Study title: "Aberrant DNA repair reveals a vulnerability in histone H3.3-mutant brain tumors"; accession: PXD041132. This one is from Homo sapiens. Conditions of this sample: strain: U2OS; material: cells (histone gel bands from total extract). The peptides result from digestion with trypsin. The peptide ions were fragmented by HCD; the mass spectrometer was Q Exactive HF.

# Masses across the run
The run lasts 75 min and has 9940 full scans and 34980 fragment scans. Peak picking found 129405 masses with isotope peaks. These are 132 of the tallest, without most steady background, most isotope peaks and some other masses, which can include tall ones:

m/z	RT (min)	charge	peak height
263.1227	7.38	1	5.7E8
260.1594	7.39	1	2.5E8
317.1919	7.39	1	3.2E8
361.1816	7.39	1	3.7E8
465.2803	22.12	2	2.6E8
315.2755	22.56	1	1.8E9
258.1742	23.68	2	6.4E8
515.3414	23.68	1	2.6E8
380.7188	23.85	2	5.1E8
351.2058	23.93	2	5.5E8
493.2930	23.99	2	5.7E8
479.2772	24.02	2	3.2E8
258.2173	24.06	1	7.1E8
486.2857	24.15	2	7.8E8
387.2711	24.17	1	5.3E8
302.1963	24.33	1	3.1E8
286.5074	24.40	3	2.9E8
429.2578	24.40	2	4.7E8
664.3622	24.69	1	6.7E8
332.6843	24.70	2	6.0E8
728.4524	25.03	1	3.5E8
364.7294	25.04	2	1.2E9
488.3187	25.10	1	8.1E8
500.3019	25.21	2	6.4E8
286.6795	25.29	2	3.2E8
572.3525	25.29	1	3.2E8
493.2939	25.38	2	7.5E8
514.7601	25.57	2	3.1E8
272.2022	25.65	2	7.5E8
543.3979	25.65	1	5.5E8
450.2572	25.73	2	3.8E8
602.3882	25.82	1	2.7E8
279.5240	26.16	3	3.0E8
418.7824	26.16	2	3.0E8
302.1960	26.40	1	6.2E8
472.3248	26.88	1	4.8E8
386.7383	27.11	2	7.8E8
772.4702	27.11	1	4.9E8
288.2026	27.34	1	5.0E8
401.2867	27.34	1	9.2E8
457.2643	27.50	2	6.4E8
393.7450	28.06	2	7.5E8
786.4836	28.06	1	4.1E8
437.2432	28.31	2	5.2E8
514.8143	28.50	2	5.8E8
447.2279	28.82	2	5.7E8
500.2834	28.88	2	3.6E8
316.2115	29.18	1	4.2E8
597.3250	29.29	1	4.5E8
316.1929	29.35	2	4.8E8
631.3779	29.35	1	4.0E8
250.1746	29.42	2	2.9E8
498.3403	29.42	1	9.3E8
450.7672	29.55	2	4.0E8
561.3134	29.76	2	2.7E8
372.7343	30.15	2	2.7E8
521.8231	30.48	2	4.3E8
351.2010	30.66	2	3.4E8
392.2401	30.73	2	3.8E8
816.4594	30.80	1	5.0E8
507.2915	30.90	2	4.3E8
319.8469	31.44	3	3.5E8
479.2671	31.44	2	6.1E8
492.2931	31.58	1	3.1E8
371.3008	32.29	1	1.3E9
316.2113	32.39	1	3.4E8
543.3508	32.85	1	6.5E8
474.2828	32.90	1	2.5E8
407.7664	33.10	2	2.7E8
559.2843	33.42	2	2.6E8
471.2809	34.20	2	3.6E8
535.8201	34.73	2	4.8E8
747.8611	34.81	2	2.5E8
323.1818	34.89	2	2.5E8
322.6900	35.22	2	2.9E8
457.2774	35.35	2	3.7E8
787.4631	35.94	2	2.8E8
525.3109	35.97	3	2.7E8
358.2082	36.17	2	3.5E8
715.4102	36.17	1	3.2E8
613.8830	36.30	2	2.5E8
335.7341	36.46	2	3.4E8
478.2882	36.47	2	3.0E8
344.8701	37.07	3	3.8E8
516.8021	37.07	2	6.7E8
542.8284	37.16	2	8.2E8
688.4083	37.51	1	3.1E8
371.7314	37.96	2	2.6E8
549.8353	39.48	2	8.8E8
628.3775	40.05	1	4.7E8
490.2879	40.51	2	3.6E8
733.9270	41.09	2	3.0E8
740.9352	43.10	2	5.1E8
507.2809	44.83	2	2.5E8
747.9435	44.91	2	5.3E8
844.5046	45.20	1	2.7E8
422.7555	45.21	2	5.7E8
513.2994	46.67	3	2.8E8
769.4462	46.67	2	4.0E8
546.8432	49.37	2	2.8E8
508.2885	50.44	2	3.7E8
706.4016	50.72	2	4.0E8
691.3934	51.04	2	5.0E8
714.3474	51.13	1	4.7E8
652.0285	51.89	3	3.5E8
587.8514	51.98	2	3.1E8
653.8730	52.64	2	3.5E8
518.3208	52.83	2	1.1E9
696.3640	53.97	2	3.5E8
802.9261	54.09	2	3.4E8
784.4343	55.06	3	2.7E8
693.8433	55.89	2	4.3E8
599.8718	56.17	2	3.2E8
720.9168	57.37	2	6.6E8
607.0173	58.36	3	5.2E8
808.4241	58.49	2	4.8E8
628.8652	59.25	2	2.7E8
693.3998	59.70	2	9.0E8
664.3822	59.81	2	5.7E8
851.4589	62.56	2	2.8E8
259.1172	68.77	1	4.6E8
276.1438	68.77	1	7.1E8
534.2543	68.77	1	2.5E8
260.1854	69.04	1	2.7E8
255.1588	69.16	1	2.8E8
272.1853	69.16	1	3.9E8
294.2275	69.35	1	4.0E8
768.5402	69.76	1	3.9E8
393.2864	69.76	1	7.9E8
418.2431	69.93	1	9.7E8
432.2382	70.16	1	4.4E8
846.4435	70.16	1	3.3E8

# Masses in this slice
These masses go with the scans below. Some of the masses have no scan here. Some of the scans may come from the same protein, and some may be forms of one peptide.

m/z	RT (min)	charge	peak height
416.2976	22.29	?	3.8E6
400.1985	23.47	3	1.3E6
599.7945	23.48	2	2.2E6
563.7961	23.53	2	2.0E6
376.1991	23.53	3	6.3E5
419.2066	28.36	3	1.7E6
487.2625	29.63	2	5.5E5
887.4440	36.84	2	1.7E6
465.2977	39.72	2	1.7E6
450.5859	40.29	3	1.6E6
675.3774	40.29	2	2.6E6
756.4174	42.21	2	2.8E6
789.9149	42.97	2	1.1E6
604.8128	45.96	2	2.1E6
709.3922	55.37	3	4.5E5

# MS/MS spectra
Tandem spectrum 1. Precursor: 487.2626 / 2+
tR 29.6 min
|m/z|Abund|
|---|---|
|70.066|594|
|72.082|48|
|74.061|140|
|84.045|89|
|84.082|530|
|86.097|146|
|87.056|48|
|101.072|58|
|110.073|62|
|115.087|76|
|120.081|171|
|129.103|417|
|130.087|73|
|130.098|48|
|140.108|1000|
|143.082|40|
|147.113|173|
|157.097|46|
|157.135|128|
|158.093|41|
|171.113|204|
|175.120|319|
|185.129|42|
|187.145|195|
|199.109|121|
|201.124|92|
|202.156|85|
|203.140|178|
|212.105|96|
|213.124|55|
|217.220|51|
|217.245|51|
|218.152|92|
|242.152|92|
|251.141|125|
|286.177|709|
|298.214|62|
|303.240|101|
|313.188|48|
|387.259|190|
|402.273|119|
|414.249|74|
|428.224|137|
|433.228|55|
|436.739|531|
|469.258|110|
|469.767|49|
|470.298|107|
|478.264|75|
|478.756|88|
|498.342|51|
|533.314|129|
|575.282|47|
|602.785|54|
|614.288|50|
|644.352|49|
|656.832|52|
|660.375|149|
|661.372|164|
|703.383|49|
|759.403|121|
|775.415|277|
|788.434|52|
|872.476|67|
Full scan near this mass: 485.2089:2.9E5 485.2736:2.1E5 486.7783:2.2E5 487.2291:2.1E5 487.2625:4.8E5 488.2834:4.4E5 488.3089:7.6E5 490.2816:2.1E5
Annotated peaks:
y1+	147.113
y2+	218.152
y3+	402.273
y4+	533.314
y5+	661.372
y6+	775.415
y7+	872.476
y7++	436.739
b2+	199.109
y1-H2O+	129.103
y1-NH3+	130.087
y2-NH3+	201.124
y5-NH3+	644.352
y7-NH3++	428.224
a1+	74.061
a2+	171.113
precursor-H2O++	478.264
precursor-NH3++	478.756
imm P	70.066
imm Q-NH3	84.045
imm K-NH3	84.082
imm N	87.056
imm Q	101.072
Peptide call: TPNQMK[Propionyl]AK (good)
Protein: Serine/arginine-rich splicing factor 10 (SRSF10, O75494)

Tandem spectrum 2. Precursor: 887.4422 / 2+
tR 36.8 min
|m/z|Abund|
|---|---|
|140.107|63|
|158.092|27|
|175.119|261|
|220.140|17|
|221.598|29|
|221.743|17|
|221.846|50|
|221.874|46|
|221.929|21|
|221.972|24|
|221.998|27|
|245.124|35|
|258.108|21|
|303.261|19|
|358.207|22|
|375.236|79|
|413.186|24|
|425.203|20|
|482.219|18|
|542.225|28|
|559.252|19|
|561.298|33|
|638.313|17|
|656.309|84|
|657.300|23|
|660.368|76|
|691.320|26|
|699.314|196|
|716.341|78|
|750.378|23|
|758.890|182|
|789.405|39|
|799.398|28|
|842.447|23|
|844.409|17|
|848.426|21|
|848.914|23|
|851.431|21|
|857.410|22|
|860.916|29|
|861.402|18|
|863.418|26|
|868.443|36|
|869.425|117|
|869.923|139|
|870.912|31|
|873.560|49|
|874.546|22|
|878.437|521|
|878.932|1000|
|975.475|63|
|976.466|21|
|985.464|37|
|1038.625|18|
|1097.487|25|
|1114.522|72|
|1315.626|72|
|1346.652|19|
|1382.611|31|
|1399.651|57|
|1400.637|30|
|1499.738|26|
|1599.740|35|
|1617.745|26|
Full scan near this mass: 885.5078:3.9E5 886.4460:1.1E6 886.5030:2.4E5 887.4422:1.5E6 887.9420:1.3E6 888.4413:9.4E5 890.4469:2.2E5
Annotated peaks:
y1+	175.119
y3+	375.236
y5+	561.298
y6+	660.368
y7+	789.405
y9+	975.475
y12++	638.313
y14++	758.890
b2+	258.108
b7+	799.398
b9+	985.464
b10+	1114.522
b13+	1399.651
b15+	1599.740
y1-NH3+	158.092
y2-NH3+	245.124
y3-NH3+	358.207
y13-NH3+	1315.626
y14-NH3+	1499.738
y14-NH3++	750.378
b3-NH3+	425.203
b4-NH3+	482.219
b10-NH3+	1097.487
b13-NH3+	1382.611
b13-H2O++	691.320
precursor-H2O++	878.437
precursor-NH3++	878.932
Peptide call: QEK[Propionyl]GGSRGEEVGELSR (good)
Protein: 2',3'-cyclic-nucleotide 3'-phosphodiesterase (CNP, P09543)

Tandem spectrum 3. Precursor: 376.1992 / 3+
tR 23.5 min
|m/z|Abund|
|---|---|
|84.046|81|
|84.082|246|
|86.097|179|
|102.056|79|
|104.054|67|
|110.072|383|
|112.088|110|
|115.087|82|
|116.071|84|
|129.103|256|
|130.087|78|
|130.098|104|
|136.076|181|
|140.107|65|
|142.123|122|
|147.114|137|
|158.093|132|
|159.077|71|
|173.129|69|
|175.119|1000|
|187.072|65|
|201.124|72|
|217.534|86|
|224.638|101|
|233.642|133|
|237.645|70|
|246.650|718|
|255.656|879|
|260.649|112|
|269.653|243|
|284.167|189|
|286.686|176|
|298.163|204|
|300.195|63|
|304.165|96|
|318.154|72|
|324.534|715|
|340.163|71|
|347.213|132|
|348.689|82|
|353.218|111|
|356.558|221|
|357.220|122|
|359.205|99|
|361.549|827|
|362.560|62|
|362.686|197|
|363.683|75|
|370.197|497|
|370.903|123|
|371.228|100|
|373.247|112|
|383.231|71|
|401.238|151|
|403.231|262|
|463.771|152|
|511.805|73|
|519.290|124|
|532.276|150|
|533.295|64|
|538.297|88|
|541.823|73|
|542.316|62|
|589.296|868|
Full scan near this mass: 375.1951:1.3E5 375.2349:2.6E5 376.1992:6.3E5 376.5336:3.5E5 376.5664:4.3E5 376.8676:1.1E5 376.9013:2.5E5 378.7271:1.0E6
Annotated peaks:
y1+	175.119
y2+	304.165
y3+	403.231
y4+	532.276
y5+	589.296
y6++	363.683
b2+	300.195
b3+	401.238
b3++	201.124
b4+	538.297
b4++	269.653
b5++	298.163
b6++	362.686
y1-NH3+	158.093
b3-H2O+	383.231
b4-H2O++	260.649
a1+	102.056
a3+	373.247
precursor-H2O+++	370.197
imm E-H2O	84.046
imm H	110.072
imm R-NH3	112.088
Peptide call: EK[Trimethyl]THGEVER (good)
Protein: Transitional endoplasmic reticulum ATPase (VCP, P55072)

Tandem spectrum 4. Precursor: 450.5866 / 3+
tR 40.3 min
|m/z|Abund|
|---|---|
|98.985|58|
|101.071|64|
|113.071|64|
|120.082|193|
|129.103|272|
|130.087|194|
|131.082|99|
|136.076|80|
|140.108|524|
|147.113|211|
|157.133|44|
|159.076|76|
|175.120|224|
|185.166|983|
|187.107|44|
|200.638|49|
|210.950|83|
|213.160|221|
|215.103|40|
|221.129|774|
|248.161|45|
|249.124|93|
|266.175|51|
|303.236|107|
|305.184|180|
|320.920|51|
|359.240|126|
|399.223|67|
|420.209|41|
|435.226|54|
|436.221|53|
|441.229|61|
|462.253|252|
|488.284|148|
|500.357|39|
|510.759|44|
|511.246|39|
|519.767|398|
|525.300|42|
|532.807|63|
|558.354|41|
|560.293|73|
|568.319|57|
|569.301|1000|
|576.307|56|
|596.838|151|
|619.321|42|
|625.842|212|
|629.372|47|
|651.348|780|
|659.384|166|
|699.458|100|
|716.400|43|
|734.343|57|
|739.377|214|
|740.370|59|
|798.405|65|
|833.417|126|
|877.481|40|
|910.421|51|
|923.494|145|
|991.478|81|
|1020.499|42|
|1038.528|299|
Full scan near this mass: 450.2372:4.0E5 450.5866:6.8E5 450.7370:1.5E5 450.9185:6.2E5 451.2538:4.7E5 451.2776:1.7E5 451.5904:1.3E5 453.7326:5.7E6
Annotated peaks:
y1+	147.113
y2+	248.161
y3+	305.184
y4+	420.209
y5+	576.307
y6+	739.377
y7+	923.494
y7++	462.253
y8+	1038.528
y8++	519.767
y9++	569.301
y10++	625.842
b2+	213.160
y1-H2O+	129.103
y1-NH3+	130.087
y8-H2O++	510.759
y9-H2O++	560.293
a2+	185.166
int GT-CO	131.082
int GT	159.076
int VD-CO	187.107
int VD	215.103
int VDK[Propionyl]	399.223
int DK[Propionyl]YR	619.321
imm Y	136.076
Peptide call: VIVDK[Propionyl]YRDGTK (good)
Protein: 2',3'-cyclic-nucleotide 3'-phosphodiesterase (CNP, P09543)

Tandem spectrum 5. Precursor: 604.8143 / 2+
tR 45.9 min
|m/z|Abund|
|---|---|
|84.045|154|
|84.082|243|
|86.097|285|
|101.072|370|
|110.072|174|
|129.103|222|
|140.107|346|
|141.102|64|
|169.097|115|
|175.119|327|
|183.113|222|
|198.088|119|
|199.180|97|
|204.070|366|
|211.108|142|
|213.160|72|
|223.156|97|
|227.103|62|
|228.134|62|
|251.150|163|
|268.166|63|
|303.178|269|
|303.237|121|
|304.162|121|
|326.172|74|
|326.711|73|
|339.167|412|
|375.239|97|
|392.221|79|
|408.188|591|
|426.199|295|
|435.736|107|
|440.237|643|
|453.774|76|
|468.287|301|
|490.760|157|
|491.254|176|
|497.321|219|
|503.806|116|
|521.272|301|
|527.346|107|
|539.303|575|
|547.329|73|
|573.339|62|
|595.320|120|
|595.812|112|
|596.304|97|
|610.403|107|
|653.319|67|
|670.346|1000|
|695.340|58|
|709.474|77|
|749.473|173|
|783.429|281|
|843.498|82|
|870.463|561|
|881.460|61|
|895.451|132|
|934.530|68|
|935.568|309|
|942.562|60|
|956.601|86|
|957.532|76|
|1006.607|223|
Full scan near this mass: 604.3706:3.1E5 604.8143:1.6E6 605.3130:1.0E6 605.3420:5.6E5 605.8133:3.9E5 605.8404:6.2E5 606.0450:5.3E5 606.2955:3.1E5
Annotated peaks:
y1+	175.119
y2+	303.178
y3+	440.237
y4+	539.303
y5+	670.346
y6+	783.429
y6++	392.221
y7+	870.463
y7++	435.736
b2+	211.108
b3+	339.167
b4+	426.199
y5-NH3+	653.319
y8-H2O++	490.760
y8-NH3++	491.254
b4-H2O+	408.188
b5-H2O+	521.272
a1+	84.045
a2+	183.113
precursor-H2O++	595.812
precursor-NH3++	596.304
int VQ	228.134
imm L/I	86.097
imm Q	101.072
imm H	110.072
Peptide call: [Gln->pyro-Glu]-QVQSLMVHQR (firm)
Protein: SWI/SNF-related matrix-associated actin-dependent regulator of chromatin subfamily E member 1 (SMARCE1, Q969G3)

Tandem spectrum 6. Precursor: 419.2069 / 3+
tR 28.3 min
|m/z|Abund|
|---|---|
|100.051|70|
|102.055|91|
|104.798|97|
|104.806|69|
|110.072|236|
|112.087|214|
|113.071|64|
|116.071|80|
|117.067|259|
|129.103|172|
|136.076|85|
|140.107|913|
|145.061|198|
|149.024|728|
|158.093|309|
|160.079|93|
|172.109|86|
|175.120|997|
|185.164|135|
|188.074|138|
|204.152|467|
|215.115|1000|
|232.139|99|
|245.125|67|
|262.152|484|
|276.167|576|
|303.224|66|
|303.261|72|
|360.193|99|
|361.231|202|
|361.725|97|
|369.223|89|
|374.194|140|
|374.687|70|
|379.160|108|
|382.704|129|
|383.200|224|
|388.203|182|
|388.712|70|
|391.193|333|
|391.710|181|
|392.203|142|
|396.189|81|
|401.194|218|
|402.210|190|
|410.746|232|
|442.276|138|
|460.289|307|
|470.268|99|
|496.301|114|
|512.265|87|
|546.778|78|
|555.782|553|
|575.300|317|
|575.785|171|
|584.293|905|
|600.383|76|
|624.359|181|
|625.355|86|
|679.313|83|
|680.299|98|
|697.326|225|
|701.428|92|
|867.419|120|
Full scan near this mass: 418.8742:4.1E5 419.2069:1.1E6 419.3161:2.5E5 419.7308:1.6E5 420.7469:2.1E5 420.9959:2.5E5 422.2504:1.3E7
Annotated peaks:
y1+	175.120
y2+	262.152
y3+	391.193
y6+	867.419
y7++	512.265
y8++	555.782
y9++	584.293
b2+	145.061
b6+	680.299
y1-NH3+	158.093
y2-NH3+	245.125
y8-H2O++	546.778
y9-NH3++	575.785
a2+	117.067
imm E	102.055
imm R-NH3	112.087
imm Y	136.076
Peptide call: SGSRYEK[Propionyl]ESR at M+1 (good)
Protein: Serine/arginine-rich splicing factor 10 (SRSF10, O75494)

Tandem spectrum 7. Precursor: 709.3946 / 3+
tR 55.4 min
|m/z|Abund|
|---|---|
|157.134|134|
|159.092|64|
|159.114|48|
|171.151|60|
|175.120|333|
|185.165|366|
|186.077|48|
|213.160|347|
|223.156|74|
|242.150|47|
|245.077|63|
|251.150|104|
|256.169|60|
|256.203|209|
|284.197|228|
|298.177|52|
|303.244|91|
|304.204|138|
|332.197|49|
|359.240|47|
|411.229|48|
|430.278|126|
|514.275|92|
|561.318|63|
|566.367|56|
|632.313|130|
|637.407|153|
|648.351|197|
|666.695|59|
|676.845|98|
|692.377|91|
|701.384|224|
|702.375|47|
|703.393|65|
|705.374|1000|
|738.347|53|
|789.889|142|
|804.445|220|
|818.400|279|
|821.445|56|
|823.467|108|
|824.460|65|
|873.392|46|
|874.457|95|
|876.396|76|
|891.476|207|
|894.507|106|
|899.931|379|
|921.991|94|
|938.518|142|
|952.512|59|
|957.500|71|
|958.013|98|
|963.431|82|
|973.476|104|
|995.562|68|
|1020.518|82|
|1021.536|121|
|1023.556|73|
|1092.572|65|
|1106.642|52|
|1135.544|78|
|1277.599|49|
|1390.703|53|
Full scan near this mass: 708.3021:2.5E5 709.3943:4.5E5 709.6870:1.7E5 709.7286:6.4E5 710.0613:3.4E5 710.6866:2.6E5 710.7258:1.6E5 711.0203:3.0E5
Annotated peaks:
y1+	175.120
y2+	359.240
y3+	430.278
y4+	561.318
y5+	648.351
y6+	705.374
y7+	804.445
y8+	891.476
y9+	1020.518
y10+	1135.544
y13+	1390.703
y18++	921.991
b2+	213.160
b3+	284.197
b6+	566.367
a2+	185.165
a3+	256.203
precursor-H2O+++	703.393
int DE	245.077
Peptide call: IVAPGKGILAADESVGSMAK[Propionyl]R (good)
Protein: Fructose-bisphosphate aldolase C (ALDOC, P09972)

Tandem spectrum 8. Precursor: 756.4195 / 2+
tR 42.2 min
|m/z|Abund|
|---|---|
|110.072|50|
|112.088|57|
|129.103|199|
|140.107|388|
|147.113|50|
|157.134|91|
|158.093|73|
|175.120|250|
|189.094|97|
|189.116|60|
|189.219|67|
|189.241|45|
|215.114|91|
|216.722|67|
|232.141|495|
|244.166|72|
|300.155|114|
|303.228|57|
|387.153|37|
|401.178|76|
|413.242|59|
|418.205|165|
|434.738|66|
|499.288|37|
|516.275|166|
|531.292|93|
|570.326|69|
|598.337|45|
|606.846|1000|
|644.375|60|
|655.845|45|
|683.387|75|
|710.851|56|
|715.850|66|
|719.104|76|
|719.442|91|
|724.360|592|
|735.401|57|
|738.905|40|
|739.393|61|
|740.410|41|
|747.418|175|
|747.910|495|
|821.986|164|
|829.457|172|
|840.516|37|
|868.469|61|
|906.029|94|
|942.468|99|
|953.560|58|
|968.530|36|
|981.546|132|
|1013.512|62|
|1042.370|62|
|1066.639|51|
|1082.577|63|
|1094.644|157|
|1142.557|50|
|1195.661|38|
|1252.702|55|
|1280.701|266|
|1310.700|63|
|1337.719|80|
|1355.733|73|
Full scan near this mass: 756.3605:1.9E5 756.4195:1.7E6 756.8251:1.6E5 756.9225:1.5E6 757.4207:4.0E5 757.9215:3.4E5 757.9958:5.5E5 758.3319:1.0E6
Annotated peaks:
y1+	175.120
y2+	232.141
y4+	418.205
y5+	531.292
y6+	644.375
y8+	829.457
y11++	606.846
b2+	300.155
b3+	413.242
b5+	683.387
b6+	740.410
b7+	868.469
b7++	434.738
b8+	981.546
b9+	1094.644
b11+	1280.701
b12+	1337.719
y1-NH3+	158.093
y2-NH3+	215.114
y4-NH3+	401.178
y9-NH3+	968.530
y10-NH3+	1082.577
y11-NH3+	1195.661
y11-NH3++	598.337
y12-NH3+	1310.700
y12-NH3++	655.845
a1+	157.134
a8+	953.560
a9+	1066.639
a11+	1252.702
precursor-H2O++	747.418
precursor-NH3++	747.910
imm R-NH3	112.088
Peptide call: K[Propionyl]DLNRGQIIGEGR (good)
Protein: Small ribosomal subunit protein uS5m (MRPS5, P82675)

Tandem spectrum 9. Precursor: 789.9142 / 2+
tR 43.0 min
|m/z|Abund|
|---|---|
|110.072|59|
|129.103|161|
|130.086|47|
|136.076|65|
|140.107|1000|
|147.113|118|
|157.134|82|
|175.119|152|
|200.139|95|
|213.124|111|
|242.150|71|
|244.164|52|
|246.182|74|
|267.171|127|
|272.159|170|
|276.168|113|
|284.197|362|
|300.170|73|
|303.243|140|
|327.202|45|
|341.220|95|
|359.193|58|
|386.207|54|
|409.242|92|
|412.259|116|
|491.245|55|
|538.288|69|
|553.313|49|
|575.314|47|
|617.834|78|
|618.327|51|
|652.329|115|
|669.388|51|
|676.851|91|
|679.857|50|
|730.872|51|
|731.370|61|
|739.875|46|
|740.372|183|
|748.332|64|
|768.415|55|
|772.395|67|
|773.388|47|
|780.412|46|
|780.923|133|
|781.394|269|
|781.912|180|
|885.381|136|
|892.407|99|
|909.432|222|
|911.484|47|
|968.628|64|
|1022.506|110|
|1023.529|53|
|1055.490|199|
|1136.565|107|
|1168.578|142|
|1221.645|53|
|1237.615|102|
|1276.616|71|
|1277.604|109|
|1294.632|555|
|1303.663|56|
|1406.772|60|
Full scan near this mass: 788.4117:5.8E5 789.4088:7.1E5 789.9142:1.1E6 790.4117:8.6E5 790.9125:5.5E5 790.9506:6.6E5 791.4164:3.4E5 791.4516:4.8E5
Annotated peaks:
y1+	147.113
y2+	246.182
y3+	409.242
y4+	538.288
y5+	652.329
y7+	909.432
y8+	1022.506
y9+	1136.565
y10+	1237.615
y11+	1294.632
y12++	739.875
b2+	284.197
b3+	341.220
b6+	669.388
y1-H2O+	129.103
y1-NH3+	130.086
y7-NH3+	892.407
y11-H2O+	1276.616
y11-NH3+	1277.604
y12-H2O++	730.872
y12-NH3++	731.370
b2-NH3+	267.171
b9-NH3+	1023.529
precursor-H2O++	780.412
int GTNI	386.207
imm Y	136.076
y12++ isotope	740.372
Peptide call: VK[Propionyl]GTNIQENEYVK at M+1 (good)
Protein: Protein pelota homolog (PELO, Q9BRX2)

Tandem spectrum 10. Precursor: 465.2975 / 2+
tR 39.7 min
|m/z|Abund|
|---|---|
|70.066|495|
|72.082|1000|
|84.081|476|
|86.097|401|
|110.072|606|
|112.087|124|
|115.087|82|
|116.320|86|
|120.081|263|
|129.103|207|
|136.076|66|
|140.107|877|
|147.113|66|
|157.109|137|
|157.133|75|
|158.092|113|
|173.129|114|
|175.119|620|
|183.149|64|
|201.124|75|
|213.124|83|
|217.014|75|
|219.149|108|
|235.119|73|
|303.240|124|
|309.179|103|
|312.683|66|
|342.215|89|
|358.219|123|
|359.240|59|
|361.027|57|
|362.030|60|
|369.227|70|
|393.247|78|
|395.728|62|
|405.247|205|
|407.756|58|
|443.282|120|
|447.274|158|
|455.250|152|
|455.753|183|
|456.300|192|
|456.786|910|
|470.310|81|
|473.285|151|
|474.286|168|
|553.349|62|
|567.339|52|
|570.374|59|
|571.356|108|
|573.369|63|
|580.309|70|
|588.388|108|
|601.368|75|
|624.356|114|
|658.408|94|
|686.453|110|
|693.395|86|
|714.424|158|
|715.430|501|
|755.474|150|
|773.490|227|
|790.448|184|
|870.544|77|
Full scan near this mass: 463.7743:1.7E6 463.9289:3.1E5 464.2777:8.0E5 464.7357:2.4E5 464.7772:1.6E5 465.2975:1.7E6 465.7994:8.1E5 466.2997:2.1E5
Annotated peaks:
y1+	175.119
y2+	359.240
y4+	573.369
y5+	686.453
y6+	773.490
b4+	470.310
b5+	571.356
b6+	755.474
y1-H2O+	157.109
y1-NH3+	158.092
y2-NH3+	342.215
b5-H2O+	553.349
precursor-H2O++	456.300
precursor-NH3++	456.786
imm L/I	86.097
imm R-NH3	112.087
Peptide call: RSLLTK[Propionyl]R (good)
Protein: Steroid receptor RNA activator 1 (SRA1, Q9HD15)

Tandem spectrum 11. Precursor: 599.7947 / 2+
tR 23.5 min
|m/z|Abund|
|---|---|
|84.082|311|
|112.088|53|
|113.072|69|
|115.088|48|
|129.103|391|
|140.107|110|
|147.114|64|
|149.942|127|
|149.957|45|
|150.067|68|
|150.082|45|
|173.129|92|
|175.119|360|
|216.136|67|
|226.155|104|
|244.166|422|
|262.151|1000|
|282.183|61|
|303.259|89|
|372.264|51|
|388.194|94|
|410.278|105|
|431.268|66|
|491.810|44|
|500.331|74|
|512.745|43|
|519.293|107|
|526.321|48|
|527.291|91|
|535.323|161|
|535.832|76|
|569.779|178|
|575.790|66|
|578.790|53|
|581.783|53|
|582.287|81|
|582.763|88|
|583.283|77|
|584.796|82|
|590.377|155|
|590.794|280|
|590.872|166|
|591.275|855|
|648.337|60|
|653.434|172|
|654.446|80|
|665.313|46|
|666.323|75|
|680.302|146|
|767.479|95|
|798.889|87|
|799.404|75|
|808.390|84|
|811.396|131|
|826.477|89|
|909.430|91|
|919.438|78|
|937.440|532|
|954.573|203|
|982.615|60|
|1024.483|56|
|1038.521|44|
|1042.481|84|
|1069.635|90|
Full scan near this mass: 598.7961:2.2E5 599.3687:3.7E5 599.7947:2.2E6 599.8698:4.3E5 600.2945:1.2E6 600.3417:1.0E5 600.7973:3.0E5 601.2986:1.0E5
Annotated peaks:
y1+	175.119
y2+	262.151
y4+	519.293
y5+	648.337
y6+	811.396
b4+	388.194
b6+	680.302
b7+	808.390
b8+	937.440
b9+	1024.483
b9++	512.745
b8-H2O+	919.438
precursor-H2O++	590.794
imm K-NH3	84.082
imm R-NH3	112.088
Peptide call: SGSRYEKESR (firm)
Protein: Serine/arginine-rich splicing factor 10 (SRSF10, O75494)

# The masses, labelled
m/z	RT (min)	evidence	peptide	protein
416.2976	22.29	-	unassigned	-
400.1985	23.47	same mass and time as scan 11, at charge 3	SGSRYEKESR	SRSF10
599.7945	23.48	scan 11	SGSRYEKESR	SRSF10
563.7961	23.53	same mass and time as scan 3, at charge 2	EK[Trimethyl]THGEVER	VCP
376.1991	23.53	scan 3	EK[Trimethyl]THGEVER	VCP
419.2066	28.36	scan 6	SGSRYEK[Propionyl]ESR at M+1	SRSF10
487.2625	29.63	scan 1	TPNQMK[Propionyl]AK	SRSF10
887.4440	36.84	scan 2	QEK[Propionyl]GGSRGEEVGELSR	CNP
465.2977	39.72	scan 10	RSLLTK[Propionyl]R	SRA1
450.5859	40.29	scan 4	VIVDK[Propionyl]YRDGTK	CNP
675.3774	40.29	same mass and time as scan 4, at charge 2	VIVDK[Propionyl]YRDGTK	CNP
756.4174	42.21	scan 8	K[Propionyl]DLNRGQIIGEGR	MRPS5
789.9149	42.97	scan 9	VK[Propionyl]GTNIQENEYVK at M+1	PELO
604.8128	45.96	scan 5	[Gln->pyro-Glu]-QVQSLMVHQR	SMARCE1
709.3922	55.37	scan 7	IVAPGKGILAADESVGSMAK[Propionyl]R	ALDOC

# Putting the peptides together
- Scans 1, 6 and 11: 2 peptides of Serine/arginine-rich splicing factor 10 (SRSF10, O75494). These scans cover residues 92-99 and 219-228 of its 262 residues.
- Scans 2 and 4: 2 peptides of 2',3'-cyclic-nucleotide 3'-phosphodiesterase (CNP, P09543). These scans cover residues 69-79 and 354-369 of its 421 residues.